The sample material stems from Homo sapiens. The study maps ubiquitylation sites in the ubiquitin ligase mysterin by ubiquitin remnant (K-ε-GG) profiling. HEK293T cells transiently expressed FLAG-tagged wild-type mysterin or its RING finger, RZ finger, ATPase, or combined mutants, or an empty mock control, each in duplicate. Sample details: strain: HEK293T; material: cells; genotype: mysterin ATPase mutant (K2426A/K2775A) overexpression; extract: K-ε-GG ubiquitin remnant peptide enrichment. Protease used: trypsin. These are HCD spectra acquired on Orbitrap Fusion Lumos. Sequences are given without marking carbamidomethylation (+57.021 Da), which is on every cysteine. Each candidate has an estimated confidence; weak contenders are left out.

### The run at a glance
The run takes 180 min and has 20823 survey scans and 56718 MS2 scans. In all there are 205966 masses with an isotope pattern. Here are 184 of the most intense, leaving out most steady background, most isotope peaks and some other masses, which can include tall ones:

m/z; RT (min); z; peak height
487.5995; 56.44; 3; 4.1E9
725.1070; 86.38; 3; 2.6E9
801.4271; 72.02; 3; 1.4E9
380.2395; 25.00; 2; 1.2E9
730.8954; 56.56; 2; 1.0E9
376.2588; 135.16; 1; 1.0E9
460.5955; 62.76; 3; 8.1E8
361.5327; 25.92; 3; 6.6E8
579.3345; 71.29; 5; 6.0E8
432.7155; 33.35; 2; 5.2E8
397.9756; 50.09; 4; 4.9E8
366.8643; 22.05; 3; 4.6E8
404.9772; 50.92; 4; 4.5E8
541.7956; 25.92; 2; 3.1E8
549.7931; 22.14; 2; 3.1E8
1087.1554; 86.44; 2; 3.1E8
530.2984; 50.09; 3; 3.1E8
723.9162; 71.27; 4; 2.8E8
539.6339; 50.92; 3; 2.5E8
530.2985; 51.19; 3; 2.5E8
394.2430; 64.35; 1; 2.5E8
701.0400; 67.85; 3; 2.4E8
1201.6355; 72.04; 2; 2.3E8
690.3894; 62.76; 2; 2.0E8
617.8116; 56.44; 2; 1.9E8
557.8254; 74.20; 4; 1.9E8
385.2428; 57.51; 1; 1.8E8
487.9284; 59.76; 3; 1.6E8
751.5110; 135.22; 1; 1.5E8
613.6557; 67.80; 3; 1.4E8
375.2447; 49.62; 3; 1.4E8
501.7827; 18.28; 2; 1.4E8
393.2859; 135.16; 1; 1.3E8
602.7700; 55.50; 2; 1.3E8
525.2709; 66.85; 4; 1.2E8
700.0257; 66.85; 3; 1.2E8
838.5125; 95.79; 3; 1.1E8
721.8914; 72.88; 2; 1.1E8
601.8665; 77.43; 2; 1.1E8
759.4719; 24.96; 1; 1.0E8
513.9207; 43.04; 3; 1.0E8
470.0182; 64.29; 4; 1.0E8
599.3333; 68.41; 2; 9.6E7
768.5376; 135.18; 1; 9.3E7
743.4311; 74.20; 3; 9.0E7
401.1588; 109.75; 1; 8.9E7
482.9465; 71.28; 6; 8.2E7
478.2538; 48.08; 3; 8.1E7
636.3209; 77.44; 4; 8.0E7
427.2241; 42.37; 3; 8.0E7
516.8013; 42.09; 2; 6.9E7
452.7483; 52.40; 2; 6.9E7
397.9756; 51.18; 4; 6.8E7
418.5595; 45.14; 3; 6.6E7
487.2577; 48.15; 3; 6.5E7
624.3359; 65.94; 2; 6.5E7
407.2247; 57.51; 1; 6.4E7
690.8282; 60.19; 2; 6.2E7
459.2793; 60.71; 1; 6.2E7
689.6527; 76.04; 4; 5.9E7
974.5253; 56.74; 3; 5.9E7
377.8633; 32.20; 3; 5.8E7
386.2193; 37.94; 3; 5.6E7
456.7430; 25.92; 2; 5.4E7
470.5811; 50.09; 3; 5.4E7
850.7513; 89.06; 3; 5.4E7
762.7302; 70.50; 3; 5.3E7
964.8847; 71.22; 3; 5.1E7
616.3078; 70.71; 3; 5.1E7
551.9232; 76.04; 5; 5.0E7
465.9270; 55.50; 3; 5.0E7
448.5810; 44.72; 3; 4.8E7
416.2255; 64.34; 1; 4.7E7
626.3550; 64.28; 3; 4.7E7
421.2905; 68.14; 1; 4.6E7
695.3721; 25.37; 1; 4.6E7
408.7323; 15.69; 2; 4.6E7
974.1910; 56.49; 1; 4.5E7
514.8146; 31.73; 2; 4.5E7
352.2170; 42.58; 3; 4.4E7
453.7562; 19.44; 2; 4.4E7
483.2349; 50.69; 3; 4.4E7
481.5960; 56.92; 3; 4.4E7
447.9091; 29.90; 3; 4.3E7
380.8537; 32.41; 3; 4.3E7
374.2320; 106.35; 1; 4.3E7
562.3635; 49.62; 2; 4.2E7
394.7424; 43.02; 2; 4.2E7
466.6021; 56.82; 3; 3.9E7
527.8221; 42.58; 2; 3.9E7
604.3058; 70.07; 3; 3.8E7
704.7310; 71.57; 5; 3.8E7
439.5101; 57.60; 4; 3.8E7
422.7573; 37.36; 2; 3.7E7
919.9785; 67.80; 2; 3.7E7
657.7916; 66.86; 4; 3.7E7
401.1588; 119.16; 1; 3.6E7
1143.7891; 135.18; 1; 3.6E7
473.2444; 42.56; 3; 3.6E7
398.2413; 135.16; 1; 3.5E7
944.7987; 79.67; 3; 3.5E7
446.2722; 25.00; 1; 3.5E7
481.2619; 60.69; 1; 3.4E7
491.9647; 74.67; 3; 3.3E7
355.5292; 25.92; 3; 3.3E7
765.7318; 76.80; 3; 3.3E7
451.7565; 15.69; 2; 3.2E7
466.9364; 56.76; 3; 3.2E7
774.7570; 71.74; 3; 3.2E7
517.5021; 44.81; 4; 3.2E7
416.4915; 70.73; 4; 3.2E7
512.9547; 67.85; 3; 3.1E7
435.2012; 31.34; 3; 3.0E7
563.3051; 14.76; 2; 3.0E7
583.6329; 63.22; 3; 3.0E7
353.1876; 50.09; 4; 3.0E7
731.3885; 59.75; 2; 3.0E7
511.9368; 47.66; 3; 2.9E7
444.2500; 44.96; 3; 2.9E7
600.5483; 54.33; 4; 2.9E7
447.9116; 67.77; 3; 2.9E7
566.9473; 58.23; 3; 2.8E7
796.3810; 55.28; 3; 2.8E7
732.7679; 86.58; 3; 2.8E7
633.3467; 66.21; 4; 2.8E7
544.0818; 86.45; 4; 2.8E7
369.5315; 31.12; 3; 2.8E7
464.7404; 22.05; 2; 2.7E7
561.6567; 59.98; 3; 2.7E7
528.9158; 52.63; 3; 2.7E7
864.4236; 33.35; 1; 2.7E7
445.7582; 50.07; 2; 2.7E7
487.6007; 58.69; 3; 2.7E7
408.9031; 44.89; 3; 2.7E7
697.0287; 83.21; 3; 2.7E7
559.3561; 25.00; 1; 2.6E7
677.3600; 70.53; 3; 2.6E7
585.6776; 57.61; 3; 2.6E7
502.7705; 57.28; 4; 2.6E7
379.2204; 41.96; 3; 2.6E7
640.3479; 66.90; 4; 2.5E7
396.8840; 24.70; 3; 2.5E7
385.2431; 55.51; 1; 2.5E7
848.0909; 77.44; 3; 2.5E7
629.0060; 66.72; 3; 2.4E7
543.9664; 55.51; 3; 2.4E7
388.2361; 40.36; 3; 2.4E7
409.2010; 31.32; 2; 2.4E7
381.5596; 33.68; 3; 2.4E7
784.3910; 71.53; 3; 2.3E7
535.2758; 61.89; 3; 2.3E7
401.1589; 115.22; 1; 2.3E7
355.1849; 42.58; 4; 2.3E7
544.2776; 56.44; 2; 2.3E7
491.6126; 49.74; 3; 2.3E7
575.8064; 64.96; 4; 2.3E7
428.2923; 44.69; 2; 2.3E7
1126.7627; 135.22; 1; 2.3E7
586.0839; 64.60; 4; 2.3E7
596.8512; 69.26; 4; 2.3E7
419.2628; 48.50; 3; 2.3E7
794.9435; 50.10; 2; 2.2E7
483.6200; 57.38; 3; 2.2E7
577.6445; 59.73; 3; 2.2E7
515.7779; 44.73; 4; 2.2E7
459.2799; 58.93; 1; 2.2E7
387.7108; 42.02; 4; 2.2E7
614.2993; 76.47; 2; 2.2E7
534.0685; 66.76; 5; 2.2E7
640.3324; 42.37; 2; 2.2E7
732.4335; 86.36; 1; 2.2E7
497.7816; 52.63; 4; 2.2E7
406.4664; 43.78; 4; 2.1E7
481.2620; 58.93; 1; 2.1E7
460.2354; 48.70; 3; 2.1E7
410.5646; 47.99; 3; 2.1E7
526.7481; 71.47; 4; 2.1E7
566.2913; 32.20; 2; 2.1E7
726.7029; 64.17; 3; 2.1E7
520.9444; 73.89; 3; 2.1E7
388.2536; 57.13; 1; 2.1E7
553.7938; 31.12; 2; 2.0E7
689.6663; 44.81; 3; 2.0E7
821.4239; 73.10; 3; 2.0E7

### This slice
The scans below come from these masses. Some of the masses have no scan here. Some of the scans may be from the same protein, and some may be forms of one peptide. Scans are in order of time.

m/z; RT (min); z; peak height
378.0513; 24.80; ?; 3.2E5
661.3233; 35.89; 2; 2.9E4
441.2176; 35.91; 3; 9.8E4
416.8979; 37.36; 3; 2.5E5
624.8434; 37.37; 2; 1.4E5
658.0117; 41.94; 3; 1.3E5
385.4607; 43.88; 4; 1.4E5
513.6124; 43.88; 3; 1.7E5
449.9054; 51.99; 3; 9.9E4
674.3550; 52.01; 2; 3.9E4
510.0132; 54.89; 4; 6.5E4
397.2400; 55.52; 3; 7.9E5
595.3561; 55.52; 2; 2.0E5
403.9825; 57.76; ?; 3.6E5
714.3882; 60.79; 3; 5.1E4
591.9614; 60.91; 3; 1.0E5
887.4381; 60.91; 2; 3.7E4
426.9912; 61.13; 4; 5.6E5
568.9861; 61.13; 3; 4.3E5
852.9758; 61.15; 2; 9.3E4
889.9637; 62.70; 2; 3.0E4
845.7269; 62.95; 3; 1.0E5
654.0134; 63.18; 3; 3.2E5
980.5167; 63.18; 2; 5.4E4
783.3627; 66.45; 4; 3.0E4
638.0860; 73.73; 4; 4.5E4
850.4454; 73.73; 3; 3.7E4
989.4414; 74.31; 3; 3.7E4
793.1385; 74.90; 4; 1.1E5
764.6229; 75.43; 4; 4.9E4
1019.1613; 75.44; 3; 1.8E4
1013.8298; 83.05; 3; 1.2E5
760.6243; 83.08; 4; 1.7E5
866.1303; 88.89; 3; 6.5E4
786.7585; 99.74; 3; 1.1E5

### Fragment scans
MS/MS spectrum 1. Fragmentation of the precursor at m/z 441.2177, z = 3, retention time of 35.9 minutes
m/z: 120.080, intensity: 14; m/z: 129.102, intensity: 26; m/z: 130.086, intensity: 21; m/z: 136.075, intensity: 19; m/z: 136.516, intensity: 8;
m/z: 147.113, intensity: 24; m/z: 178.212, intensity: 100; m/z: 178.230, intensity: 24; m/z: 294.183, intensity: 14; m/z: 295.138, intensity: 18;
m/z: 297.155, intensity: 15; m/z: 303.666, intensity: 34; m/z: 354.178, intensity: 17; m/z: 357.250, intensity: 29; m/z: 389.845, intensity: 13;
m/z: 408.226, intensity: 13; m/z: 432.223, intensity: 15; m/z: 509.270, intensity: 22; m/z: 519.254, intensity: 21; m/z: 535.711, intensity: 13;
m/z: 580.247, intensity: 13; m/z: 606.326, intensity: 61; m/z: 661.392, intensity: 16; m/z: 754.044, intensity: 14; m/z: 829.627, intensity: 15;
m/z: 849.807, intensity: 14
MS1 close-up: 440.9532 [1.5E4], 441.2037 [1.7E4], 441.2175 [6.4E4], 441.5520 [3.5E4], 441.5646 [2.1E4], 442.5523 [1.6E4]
Proposed peptide: QK[+114.0429]DTEPTNFK - secure
Peak identities:
120.080: immonium F
129.102: y1-18
130.086: y1-17
147.113: y1
294.183: y2
303.666: y5^2
354.178: b2-17
408.226: y3
509.270: y4
606.326: y5

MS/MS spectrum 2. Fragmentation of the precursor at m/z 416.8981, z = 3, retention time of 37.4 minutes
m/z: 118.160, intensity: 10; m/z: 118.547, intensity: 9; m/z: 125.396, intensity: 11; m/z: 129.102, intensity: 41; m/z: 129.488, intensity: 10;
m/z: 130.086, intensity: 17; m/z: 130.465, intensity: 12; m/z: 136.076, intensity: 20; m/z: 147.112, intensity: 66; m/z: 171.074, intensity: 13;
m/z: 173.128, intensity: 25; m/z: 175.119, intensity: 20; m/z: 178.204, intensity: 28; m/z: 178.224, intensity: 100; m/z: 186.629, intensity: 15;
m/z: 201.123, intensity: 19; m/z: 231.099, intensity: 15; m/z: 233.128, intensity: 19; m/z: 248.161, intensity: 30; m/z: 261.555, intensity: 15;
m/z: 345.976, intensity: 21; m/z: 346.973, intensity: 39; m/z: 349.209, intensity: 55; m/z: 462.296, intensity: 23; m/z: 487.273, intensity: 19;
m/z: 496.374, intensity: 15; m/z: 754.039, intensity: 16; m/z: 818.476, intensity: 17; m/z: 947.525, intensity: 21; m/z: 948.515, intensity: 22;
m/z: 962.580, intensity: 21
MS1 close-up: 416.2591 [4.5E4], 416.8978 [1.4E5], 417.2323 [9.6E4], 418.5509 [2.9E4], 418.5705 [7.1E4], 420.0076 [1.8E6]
Proposed peptide: LSTENK[+114.0429]ITTK - secure
Peak identities:
129.102: y1-18
130.086: y1-17
147.112: y1
173.128: a2
201.123: b2
248.161: y2
349.209: y3
462.296: y4
818.476: y6
947.525: y7

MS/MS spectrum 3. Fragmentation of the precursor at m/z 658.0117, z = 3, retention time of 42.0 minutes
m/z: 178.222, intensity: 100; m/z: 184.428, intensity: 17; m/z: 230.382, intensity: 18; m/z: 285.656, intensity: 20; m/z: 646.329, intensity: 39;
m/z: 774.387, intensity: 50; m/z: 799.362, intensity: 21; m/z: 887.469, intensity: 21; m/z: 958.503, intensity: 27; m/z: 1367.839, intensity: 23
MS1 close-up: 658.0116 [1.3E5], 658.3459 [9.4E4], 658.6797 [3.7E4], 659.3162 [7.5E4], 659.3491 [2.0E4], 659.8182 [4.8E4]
Proposed peptide: VQK[+114.0429]ASTEGVAIQGQQGTR - uncertain
Peak identities:
646.329: y6
774.387: y7
887.469: y8
958.503: y9

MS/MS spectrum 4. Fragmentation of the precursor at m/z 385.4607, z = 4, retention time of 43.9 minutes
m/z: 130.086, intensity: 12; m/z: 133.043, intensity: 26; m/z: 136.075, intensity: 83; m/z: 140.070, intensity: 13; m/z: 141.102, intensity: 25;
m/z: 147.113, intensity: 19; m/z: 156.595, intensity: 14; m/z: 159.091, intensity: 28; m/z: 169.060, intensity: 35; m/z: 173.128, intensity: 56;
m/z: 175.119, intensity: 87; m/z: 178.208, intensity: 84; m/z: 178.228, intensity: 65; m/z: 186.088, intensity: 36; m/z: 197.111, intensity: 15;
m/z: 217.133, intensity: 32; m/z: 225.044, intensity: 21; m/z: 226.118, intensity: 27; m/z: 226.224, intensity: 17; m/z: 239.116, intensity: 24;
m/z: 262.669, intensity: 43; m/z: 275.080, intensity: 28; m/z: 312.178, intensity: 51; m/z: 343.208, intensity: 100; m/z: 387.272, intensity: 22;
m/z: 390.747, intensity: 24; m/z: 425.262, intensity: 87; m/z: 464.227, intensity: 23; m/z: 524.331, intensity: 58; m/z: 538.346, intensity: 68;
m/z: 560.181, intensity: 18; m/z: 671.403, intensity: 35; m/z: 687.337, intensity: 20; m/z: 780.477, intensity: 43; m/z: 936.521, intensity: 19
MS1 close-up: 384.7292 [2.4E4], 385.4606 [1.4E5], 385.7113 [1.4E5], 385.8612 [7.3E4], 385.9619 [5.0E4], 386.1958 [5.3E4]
Proposed peptide: GQTVCNVK[+114.0429]LLHR - secure
Peak identities:
133.043: immonium C(cam)
156.595: y2^2
169.060: b2-17
175.119: y1
186.088: b2
312.178: y2
390.747: y5^2
425.262: y3
538.346: y4
780.477: y5

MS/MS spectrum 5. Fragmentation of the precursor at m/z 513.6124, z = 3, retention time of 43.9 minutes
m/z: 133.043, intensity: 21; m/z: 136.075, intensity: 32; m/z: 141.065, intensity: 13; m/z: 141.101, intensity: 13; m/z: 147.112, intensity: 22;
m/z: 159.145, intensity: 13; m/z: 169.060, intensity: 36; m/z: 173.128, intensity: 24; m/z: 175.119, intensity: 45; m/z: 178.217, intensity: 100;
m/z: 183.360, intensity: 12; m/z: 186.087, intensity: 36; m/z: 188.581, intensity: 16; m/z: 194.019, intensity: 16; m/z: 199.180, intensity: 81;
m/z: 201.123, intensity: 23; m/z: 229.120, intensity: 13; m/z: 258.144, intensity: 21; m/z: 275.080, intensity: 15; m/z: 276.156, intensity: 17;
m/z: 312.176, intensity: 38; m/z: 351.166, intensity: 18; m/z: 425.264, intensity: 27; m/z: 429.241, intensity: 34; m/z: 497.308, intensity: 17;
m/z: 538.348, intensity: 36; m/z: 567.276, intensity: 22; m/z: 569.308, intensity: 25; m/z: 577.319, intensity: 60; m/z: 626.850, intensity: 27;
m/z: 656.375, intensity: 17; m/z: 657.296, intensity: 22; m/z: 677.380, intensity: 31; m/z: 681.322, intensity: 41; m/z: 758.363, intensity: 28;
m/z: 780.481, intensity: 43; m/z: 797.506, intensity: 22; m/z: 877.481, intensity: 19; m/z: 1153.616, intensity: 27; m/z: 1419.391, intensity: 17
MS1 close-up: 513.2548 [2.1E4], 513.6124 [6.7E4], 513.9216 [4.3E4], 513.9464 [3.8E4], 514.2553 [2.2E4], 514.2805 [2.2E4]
Same neutral mass as scan 4, at another charge and at about the same time. The peaks in common include scan 4's b2, y1, y2, y3, y4 and y5.
Proposed peptide: GQTVCNVK[+114.0429]LLHR - secure
Peak identities:
133.043: immonium C(cam)
169.060: b2-17
175.119: y1
186.087: b2
312.176: y2
425.264: y3
497.308: y7^2
538.348: y4
577.319: y8^2
626.850: y9^2
677.380: y10^2
780.481: y5
1153.616: y8

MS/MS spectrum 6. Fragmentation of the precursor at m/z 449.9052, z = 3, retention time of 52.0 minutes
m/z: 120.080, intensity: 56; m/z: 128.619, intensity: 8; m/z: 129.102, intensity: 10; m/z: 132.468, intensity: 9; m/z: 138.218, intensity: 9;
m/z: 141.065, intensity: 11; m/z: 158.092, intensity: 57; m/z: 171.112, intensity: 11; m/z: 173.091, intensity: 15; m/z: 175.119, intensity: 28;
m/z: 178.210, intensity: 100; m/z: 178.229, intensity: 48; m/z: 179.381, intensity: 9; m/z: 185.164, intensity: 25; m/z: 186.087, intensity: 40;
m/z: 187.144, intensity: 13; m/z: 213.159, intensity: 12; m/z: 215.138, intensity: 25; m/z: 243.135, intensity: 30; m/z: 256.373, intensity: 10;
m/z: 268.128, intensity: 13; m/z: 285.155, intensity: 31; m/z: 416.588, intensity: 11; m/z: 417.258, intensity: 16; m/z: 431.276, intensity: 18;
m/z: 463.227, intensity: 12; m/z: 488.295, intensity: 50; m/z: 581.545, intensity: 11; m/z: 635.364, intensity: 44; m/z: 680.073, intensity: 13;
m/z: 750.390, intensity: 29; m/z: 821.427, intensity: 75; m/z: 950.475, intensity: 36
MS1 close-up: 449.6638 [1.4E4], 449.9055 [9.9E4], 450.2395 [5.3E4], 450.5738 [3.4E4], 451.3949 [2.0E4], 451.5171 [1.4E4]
Proposed peptide: NAVLEADFAK[+114.0429]R - secure
Peak identities:
120.080: immonium F
158.092: a2
171.112: int. AV
175.119: y1
185.164: int. VL-28
186.087: b2
213.159: int. VL
215.138: int. LE-28
243.135: int. LE
268.128: b3-17
285.155: b3
417.258: y2
488.295: y3
635.364: y4
750.390: y5
821.427: y6
950.475: y7

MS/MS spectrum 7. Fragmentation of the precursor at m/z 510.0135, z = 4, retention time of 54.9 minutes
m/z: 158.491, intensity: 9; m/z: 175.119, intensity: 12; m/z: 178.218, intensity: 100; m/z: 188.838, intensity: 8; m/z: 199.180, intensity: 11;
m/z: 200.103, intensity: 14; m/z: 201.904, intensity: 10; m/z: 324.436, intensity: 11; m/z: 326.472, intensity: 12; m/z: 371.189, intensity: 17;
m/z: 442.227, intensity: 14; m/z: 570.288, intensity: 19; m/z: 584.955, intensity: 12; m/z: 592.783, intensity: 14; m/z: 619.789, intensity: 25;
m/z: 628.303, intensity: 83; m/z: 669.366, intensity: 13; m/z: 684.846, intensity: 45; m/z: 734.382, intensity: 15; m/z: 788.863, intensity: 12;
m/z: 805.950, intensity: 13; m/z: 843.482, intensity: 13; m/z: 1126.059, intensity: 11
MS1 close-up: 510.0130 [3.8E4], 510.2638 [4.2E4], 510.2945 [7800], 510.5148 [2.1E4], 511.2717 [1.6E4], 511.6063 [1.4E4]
Proposed peptide: AQIEQVIANCEHK[+114.0429]NLR - probable
Peak identities:
175.119: y1
200.103: b2
371.189: int. QIE
442.227: b4
570.288: b5
592.783: y8^2
619.789: y9-17^2
628.303: y9^2
669.366: b6
684.846: y10^2
734.382: y11^2

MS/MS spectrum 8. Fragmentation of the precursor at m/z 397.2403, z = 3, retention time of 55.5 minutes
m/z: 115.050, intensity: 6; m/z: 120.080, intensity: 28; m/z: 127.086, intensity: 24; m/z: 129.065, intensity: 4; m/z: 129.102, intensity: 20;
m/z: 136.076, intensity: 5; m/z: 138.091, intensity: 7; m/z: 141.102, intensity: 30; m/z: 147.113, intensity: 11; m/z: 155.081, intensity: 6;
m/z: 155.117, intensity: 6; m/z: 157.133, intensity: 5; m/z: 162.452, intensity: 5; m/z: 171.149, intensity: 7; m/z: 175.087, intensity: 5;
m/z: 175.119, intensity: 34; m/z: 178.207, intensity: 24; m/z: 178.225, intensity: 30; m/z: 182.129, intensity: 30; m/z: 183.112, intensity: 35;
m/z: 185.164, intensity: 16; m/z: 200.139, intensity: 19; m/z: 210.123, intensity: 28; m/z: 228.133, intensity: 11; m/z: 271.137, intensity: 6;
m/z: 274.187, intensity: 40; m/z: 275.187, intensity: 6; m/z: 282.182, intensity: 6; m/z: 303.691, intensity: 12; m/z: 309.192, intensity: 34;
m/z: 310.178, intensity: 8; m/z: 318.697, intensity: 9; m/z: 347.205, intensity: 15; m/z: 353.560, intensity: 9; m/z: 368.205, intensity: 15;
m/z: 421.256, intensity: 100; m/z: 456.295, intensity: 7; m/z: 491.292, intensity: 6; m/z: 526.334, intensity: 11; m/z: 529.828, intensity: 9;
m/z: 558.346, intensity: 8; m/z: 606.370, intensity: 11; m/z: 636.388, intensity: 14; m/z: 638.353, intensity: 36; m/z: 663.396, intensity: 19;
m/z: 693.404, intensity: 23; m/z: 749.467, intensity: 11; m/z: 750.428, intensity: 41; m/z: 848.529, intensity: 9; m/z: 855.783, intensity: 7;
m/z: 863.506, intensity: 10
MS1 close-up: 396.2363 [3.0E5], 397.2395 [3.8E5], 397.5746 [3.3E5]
Proposed peptide: QVVLSK[+114.0429]FVR - secure
Peak identities:
120.080: immonium F
175.119: y1
200.139: a2
210.123: b2-18
228.133: b2
274.187: y2
309.192: b3-18
310.178: b3-17
421.256: y3
663.396: y4
750.428: y5
863.506: y6

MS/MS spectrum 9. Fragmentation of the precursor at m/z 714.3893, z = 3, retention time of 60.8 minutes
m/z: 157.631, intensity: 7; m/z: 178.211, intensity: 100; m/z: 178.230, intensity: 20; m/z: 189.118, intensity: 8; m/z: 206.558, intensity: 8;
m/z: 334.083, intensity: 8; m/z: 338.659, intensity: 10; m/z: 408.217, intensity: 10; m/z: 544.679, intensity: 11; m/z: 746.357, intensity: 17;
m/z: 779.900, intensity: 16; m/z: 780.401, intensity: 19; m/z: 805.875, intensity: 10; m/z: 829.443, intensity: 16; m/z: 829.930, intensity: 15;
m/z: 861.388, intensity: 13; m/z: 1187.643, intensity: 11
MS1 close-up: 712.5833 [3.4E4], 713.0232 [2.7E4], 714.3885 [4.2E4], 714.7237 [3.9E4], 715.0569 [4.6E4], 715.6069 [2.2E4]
Proposed peptide: AGIK[+114.0429]VTVAGLAGKDPVQCSR - uncertain
Peak identities:
746.357: y6
779.900: y15^2
780.401: y15^2 13C
829.443: y16^2
861.388: y7

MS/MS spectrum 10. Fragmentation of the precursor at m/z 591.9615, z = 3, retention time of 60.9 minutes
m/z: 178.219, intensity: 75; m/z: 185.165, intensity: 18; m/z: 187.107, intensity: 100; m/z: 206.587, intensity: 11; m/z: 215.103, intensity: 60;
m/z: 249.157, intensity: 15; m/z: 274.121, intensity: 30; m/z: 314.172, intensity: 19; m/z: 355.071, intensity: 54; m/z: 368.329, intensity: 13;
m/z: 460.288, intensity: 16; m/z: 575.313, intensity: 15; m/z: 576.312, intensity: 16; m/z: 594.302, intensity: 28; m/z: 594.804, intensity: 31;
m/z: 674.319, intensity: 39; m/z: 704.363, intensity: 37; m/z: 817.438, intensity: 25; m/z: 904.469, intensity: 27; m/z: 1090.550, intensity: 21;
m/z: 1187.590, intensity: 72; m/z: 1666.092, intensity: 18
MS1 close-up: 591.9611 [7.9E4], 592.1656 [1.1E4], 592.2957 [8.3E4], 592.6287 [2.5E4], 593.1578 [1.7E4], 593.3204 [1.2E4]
Proposed peptide: DVVICPDASLEDAK[+114.0429]K - secure
Peak identities:
187.107: a2
215.103: b2
274.121: int. IC
314.172: b3
460.288: y3
575.313: y4
594.302: y10^2
594.804: y10^2 13C
674.319: y11^2
704.363: y5
817.438: y6
904.469: y7
1090.550: y9
1187.590: y10

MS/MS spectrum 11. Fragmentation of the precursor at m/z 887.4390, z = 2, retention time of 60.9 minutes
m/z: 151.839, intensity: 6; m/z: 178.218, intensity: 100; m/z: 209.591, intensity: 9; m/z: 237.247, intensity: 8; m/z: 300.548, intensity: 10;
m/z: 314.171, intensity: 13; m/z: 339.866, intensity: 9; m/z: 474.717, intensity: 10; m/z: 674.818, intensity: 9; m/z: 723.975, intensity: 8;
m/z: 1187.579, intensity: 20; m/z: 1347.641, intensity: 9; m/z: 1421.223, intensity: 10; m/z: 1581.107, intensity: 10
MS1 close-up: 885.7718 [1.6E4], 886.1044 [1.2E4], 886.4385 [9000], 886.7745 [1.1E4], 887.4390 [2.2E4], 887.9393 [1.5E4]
Proposed peptide: DVVICPDASLEDAK[+114.0429]K - uncertain; DVVICPDASLEDAKK[+114.0429] - outside chance
The site of the modification is ambiguous.
Peak identities (first sequence):
314.171: b3
1187.579: y10
1347.641: y11

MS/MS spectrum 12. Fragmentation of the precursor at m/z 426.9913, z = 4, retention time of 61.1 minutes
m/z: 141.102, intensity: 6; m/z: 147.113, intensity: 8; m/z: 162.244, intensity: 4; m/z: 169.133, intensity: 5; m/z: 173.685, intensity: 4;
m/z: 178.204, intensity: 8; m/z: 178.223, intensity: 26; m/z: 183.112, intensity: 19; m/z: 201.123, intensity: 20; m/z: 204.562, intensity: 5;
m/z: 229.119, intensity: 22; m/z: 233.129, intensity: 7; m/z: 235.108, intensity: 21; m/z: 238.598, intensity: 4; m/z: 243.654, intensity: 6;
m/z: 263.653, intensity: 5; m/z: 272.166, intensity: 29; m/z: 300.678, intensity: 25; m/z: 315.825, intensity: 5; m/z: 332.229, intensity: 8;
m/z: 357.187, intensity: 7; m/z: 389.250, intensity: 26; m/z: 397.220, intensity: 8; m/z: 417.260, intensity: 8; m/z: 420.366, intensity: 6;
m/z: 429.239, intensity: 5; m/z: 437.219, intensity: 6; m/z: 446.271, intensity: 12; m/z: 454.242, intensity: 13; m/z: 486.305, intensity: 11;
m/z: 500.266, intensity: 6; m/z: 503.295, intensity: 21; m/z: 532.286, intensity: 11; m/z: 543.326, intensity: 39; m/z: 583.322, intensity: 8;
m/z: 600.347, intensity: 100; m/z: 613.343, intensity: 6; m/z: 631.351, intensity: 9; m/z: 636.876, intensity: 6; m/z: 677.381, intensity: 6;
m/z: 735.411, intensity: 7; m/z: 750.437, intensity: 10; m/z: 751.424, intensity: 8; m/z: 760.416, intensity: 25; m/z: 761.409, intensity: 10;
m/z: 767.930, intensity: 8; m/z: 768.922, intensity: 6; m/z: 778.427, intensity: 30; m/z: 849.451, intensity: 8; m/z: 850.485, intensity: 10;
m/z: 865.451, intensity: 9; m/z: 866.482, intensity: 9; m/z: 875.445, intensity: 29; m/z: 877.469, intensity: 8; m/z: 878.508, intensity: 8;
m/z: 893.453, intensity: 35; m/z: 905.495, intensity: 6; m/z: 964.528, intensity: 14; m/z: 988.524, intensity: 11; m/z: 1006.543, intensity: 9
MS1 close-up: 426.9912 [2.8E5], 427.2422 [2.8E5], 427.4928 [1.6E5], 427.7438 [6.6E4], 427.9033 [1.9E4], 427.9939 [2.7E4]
Proposed peptide: LDFLRPYTVPNK[+114.0429]K - secure
Peak identities:
147.113: y1
201.123: a2
229.119: b2
300.678: y4^2
389.250: y2
417.260: int. FLR
454.242: int. PNK[+114.0429]
503.295: y3
532.286: int. DFLR
583.322: y4-17
600.347: y4
905.495: b7
988.524: b8-18
1006.543: b8

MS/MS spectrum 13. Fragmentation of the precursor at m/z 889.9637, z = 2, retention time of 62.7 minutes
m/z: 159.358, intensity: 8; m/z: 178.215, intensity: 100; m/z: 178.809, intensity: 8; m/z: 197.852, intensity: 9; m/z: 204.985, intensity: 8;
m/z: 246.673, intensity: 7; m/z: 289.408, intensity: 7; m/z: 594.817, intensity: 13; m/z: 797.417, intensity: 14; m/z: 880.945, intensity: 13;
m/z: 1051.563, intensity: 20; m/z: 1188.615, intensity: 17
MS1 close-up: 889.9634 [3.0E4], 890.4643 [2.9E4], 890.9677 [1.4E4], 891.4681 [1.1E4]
Proposed peptide: SVSGFLHFDTATK[+114.0429]VR - uncertain
Peak identities:
594.817: y9^2
880.945: precursor-18^2
1051.563: y8
1188.615: y9

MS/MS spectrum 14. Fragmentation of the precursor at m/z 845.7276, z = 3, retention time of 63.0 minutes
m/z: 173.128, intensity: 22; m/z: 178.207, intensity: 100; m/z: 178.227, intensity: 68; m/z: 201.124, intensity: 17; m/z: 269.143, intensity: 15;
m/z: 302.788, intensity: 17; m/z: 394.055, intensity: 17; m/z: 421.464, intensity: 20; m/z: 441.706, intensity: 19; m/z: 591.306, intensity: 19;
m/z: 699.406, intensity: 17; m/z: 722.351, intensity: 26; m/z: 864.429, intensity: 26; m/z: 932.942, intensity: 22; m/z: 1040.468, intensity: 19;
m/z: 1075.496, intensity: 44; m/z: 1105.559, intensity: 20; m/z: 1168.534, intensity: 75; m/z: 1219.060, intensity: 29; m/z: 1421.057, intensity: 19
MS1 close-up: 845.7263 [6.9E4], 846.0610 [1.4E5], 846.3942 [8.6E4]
Proposed peptide: VTGEADVEFATHEDAVAAMSK[+114.0429]DK - uncertain
Peak identities:
173.128: a2
201.124: b2
591.306: y4
722.351: y5
864.429: y7

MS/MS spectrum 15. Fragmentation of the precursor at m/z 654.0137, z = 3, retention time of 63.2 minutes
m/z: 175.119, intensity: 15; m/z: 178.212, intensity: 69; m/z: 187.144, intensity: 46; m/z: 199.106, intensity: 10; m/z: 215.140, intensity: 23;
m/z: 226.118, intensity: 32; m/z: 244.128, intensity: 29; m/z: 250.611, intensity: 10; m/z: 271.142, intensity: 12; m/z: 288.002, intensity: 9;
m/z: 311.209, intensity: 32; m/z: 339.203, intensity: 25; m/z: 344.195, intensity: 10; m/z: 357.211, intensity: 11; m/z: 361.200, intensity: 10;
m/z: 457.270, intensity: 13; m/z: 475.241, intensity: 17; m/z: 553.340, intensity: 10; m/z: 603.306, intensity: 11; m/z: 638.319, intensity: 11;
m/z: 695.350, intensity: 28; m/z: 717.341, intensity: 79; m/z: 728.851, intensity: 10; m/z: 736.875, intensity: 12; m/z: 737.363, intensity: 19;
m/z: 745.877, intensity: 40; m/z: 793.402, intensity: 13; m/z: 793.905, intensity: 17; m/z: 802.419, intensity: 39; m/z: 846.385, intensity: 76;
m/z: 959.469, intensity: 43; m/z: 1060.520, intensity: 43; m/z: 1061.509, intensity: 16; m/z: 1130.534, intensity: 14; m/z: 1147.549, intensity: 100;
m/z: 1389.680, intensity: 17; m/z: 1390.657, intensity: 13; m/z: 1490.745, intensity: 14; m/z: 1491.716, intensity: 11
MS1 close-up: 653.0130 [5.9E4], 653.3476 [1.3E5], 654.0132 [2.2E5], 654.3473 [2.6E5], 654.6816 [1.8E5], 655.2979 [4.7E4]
Proposed peptide: AATILTK[+114.0429]STLENQNWR - secure
Peak identities:
175.119: y1
187.144: int. TI-28
215.140: int. TI
226.118: b3-18
244.128: b3
339.203: b4-18
344.195: int. TK[+114.0429]
357.211: b4
361.200: y2
475.241: y3
553.340: b6-18
603.306: y4
695.350: y10^2
717.341: y5
736.875: y11-18^2
737.363: y11-17^2
745.877: y11^2
793.402: y12-18^2
793.905: y12-17^2
802.419: y12^2
846.385: y6
959.469: y7
1060.520: y8
1130.534: y9-17
1147.549: y9
1389.680: y10
1490.745: y11

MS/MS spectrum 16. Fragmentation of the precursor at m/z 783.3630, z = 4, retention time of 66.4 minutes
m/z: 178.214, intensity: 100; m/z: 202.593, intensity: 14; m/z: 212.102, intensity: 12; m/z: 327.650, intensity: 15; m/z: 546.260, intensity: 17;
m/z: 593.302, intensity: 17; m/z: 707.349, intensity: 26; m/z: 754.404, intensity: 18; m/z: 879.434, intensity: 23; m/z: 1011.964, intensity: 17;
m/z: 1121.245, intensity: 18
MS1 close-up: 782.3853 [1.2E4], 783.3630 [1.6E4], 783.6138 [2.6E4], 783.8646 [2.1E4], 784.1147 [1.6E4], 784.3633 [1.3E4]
Proposed peptide: SNNVEM[+15.9949]DWVLK[+114.0429]HTGPNSPDTANDGFVR - uncertain
Peak identities:
546.260: y10^2
593.302: y5
707.349: y6
879.434: y8
1011.964: b17-17^2

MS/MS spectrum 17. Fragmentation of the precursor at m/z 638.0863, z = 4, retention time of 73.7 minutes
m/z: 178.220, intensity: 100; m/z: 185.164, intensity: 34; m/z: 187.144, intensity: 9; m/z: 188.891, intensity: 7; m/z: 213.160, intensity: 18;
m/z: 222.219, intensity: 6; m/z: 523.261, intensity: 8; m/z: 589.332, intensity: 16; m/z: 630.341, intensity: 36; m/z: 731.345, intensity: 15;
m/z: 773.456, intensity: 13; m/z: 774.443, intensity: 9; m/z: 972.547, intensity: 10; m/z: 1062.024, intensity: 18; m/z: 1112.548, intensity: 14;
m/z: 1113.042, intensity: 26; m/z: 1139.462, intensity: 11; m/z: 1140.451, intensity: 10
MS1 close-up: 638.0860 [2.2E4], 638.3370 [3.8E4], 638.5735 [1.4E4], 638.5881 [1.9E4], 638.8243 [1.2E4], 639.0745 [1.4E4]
Proposed peptide: IVITGDADIDHDQALAQAIK[+114.0429]EAK - probable
Peak identities:
185.164: a2
213.160: b2
589.332: y4
773.456: y6
972.547: y8
1062.024: y19^2
1112.548: y20^2
1113.042: y20^2 13C

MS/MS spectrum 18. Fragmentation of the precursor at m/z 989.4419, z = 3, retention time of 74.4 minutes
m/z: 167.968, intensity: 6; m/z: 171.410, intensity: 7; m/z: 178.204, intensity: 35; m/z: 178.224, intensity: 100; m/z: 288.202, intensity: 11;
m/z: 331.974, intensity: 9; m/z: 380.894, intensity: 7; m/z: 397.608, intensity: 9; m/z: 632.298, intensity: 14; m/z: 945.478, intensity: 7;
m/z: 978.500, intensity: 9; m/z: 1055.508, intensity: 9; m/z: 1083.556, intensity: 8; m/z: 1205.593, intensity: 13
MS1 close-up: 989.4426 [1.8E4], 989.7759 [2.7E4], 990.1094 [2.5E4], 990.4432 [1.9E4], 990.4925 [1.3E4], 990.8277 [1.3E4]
Proposed peptide: SWK[+114.0429]EPCQVQSCQEEMISLGDGDIR - uncertain
Peak identities:
288.202: y2
632.298: y6
1205.593: y11

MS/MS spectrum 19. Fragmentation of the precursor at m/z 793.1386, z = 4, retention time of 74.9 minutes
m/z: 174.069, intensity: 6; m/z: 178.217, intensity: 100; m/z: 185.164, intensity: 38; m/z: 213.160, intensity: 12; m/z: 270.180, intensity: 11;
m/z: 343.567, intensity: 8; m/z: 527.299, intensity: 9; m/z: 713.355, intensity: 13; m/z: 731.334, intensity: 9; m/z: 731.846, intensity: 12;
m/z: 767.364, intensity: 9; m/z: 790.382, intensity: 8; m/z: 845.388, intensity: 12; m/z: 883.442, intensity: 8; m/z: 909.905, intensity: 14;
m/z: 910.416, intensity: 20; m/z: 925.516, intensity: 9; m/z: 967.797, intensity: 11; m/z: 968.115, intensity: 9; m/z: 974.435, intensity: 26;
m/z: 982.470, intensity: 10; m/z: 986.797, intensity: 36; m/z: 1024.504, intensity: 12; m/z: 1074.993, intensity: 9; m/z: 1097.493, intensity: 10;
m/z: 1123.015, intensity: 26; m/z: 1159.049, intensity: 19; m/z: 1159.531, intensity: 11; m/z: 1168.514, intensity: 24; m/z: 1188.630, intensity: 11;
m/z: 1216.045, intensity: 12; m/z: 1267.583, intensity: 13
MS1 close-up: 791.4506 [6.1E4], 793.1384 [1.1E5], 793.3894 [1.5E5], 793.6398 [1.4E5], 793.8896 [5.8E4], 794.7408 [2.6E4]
Proposed peptide: VLGGLGK[+114.0429]DAPSLEEVEGHVADGSATEMGTTK - probable
Peak identities:
185.164: a2
213.160: b2
270.180: b3
731.334: y15^2
767.364: y7
845.388: y17^2
883.442: b17^2
909.905: y18^2
925.516: b9
974.435: y19^2
982.470: y10
1097.493: y11
1123.015: y22^2
1168.514: y12
1216.045: y24^2
1267.583: y13

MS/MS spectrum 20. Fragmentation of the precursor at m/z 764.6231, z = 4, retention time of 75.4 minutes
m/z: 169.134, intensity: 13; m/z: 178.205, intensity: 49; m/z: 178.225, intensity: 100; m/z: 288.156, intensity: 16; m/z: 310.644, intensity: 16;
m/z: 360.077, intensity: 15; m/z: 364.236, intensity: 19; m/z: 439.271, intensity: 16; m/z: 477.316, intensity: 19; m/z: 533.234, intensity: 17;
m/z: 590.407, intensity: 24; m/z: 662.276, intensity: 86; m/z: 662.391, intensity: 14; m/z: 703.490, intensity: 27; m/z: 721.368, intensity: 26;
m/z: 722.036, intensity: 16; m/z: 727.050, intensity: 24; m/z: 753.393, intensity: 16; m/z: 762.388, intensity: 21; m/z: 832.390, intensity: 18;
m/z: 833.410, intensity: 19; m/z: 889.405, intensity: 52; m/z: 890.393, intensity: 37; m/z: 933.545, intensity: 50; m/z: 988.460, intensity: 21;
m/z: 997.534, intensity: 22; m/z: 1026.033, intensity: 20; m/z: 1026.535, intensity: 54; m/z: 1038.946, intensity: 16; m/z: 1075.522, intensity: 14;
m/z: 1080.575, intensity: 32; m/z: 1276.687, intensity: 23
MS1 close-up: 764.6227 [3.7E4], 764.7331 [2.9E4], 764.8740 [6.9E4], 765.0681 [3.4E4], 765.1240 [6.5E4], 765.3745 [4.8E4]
Proposed peptide: LLHLLLDDM[+15.9949]PVK[+114.0429]PYSDGEGGIEDENR - probable
Peak identities:
364.236: b3
439.271: int. PVK[+114.0429]
477.316: b4
533.234: y4
590.407: b5
662.276: y5
703.490: b6
832.390: y7
889.405: y8
890.393: y15^2
933.545: b8
988.460: y17^2
1075.522: b18-17^2
1080.575: b9
1276.687: b11

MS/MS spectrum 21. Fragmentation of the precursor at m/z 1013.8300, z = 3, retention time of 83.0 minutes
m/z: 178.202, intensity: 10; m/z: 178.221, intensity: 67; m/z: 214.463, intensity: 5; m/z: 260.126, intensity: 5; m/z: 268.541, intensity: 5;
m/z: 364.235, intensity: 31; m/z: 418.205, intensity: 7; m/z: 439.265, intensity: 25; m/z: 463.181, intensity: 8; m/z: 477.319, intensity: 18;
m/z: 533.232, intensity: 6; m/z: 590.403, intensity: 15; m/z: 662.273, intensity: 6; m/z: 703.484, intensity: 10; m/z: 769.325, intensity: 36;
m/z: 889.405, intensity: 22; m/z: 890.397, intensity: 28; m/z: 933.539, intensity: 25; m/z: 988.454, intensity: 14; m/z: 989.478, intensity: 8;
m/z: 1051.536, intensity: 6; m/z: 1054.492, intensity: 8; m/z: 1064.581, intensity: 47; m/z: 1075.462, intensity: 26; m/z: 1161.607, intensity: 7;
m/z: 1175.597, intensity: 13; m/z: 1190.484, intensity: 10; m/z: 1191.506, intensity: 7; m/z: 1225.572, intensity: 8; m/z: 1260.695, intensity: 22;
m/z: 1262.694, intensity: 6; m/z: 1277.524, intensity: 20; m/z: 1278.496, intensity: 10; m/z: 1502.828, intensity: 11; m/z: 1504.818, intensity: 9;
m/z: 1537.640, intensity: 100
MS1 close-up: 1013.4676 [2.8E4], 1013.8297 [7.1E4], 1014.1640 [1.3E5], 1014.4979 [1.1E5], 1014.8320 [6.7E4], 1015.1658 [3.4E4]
Against scan 20, the neutral mass is about 16.00 Da lighter. Recurring here: that scan's b5, b6, b8, y4, y5, y8, y15^2 and y17^2. Moved by the same mass: that scan's b9 to 1064.581, b11 to 1260.695.
Proposed peptide: LLHLLLDDMPVK[+114.0429]PYSDGEGGIEDENR - secure
Peak identities:
364.235: b3
418.205: y3
439.265: int. PVK[+114.0429]
463.181: int. PYSD
477.319: b4
533.232: y4
590.403: b5
662.273: y5
703.484: b6
769.325: y14^2
889.405: y8
890.397: y15^2
933.539: b8
988.454: y17^2
1064.581: b9
1075.462: y10
1190.484: y11
1260.695: b11
1277.524: y12
1502.828: b12
1537.640: y14

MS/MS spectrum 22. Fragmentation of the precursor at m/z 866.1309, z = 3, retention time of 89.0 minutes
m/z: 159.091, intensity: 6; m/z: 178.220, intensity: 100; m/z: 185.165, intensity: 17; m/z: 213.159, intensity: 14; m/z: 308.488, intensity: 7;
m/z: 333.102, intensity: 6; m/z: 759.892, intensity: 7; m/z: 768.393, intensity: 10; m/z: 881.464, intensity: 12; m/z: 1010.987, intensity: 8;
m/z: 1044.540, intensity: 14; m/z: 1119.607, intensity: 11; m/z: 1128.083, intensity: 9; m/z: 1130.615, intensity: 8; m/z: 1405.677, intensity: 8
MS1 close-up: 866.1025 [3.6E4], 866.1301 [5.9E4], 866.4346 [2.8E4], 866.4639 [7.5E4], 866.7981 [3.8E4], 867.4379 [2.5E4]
Proposed peptide: IVSVDK[+114.0429]QQQWLLYLSNSGYLK - uncertain
Peak identities:
159.091: immonium W
185.165: a2
213.159: b2
768.393: y7
881.464: y8
1044.540: y9

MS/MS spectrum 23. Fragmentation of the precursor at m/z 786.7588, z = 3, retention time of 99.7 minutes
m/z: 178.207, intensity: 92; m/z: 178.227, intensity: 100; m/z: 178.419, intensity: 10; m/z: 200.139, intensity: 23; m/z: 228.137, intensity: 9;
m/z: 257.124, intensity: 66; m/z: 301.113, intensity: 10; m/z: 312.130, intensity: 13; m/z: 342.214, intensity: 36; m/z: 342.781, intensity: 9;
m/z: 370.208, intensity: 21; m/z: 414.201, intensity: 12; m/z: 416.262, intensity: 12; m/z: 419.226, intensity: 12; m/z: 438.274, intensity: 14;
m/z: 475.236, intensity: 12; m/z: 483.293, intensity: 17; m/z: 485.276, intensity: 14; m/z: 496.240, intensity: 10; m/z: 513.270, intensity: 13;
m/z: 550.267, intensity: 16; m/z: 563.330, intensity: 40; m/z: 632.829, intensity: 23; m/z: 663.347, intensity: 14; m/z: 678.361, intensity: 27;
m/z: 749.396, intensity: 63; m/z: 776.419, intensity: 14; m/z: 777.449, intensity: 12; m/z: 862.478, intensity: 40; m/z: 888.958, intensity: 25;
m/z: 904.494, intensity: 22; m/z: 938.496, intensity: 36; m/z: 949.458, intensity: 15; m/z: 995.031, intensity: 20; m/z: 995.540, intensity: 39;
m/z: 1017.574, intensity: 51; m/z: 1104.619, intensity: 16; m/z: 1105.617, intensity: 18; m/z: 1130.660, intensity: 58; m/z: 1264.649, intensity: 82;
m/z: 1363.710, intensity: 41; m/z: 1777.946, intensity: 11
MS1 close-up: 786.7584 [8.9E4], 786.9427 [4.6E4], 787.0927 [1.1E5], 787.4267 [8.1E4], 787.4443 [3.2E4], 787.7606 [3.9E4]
Proposed peptide: AANILVGENLVCK[+114.0429]IADFGLAR - secure
Peak identities:
257.124: b3
301.113: int. GEN
342.214: y3-17
370.208: b4
414.201: int. GENL
416.262: y4
483.293: b5
563.330: y5
632.829: y10^2
678.361: y6
749.396: y7
862.478: y8
888.958: y15^2
938.496: y16^2
995.031: y17^2
995.540: b10
1104.619: y9
1105.617: y9 13C
1264.649: y10
1363.710: y11
1777.946: b16-18
Another precursor seems to contribute: GGSQILLQLLMNASK [z=2] - y4 419.226, y5 550.267, y6 663.347, y8 904.494, y9 1017.574, y10 1130.660

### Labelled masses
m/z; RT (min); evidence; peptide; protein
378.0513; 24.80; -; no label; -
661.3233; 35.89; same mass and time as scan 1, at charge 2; QK[+114.0429]DTEPTNFK; NCAPH
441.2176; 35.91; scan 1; QK[+114.0429]DTEPTNFK; NCAPH
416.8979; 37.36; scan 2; LSTENK[+114.0429]ITTK; NCAPH
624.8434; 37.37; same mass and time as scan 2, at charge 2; LSTENK[+114.0429]ITTK; NCAPH
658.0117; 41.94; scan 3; VQK[+114.0429]ASTEGVAIQGQQGTR (uncertain); NUP205, if the peptide is right
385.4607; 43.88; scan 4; GQTVCNVK[+114.0429]LLHR; NUP205
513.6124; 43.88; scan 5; GQTVCNVK[+114.0429]LLHR; NUP205
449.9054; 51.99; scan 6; NAVLEADFAK[+114.0429]R; PSMB7
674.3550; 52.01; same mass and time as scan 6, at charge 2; NAVLEADFAK[+114.0429]R; PSMB7
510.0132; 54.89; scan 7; AQIEQVIANCEHK[+114.0429]NLR; NUP205
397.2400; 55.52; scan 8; QVVLSK[+114.0429]FVR; NUP205
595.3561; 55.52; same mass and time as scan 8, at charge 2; QVVLSK[+114.0429]FVR; NUP205
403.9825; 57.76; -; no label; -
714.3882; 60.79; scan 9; AGIK[+114.0429]VTVAGLAGKDPVQCSR (uncertain); PARK7, if the peptide is right
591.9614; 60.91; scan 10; DVVICPDASLEDAK[+114.0429]K; PARK7
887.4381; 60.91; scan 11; DVVICPDASLEDAK[+114.0429]K (uncertain); PARK7, if the peptide is right
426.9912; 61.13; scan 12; LDFLRPYTVPNK[+114.0429]K; PSMB7
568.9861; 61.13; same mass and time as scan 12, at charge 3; LDFLRPYTVPNK[+114.0429]K; PSMB7
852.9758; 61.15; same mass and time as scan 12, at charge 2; LDFLRPYTVPNK[+114.0429]K; PSMB7
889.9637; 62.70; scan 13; SVSGFLHFDTATK[+114.0429]VR (uncertain); NUP205, if the peptide is right
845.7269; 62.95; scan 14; VTGEADVEFATHEDAVAAMSK[+114.0429]DK (uncertain); HNRNPH1, if the peptide is right
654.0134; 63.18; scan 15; AATILTK[+114.0429]STLENQNWR; NCAPH
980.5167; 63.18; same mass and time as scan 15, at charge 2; AATILTK[+114.0429]STLENQNWR; NCAPH
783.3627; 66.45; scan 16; SNNVEM[+15.9949]DWVLK[+114.0429]HTGPNSPDTANDGFVR (uncertain); HNRNPH1, if the peptide is right
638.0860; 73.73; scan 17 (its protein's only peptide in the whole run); IVITGDADIDHDQALAQAIK[+114.0429]EAK; EPB41L3 (rests on one peptide)
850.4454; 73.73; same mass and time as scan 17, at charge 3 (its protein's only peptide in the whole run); IVITGDADIDHDQALAQAIK[+114.0429]EAK; EPB41L3 (rests on one peptide)
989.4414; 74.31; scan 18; SWK[+114.0429]EPCQVQSCQEEMISLGDGDIR (uncertain); NCAPH, if the peptide is right
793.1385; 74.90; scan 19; VLGGLGK[+114.0429]DAPSLEEVEGHVADGSATEMGTTK; NCAPH
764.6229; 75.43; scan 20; LLHLLLDDM[+15.9949]PVK[+114.0429]PYSDGEGGIEDENR; NUP205
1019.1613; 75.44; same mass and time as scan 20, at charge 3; LLHLLLDDM[+15.9949]PVK[+114.0429]PYSDGEGGIEDENR; NUP205
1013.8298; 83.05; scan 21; LLHLLLDDMPVK[+114.0429]PYSDGEGGIEDENR; NUP205
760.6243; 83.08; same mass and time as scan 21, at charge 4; LLHLLLDDMPVK[+114.0429]PYSDGEGGIEDENR; NUP205
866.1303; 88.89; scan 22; IVSVDK[+114.0429]QQQWLLYLSNSGYLK (uncertain); NUP205, if the peptide is right
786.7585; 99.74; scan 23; AANILVGENLVCK[+114.0429]IADFGLAR; YES1

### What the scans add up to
- Scans 1, 2, 15 and 19: 4 peptides of Condensin complex subunit 2 (NCAPH, Q15003). These scans cover residues 117-126, 143-152, 179-209 and 489-504 of its 741 residues. Scan 18 may belong here too.
- Scans 4, 5, 7, 8, 20 and 21: 4 peptides of Nuclear pore complex protein Nup205 (NUP205, Q92621). These scans cover residues 491-499, 1139-1164 and 1207-1234 of its 2012 residues. Scans 3, 13 and 22 may belong here too.
- Scans 6 and 12: 2 peptides of Proteasome subunit beta type-7 (PSMB7, Q99436). These scans cover residues 22-32 and 226-238 of its 277 residues.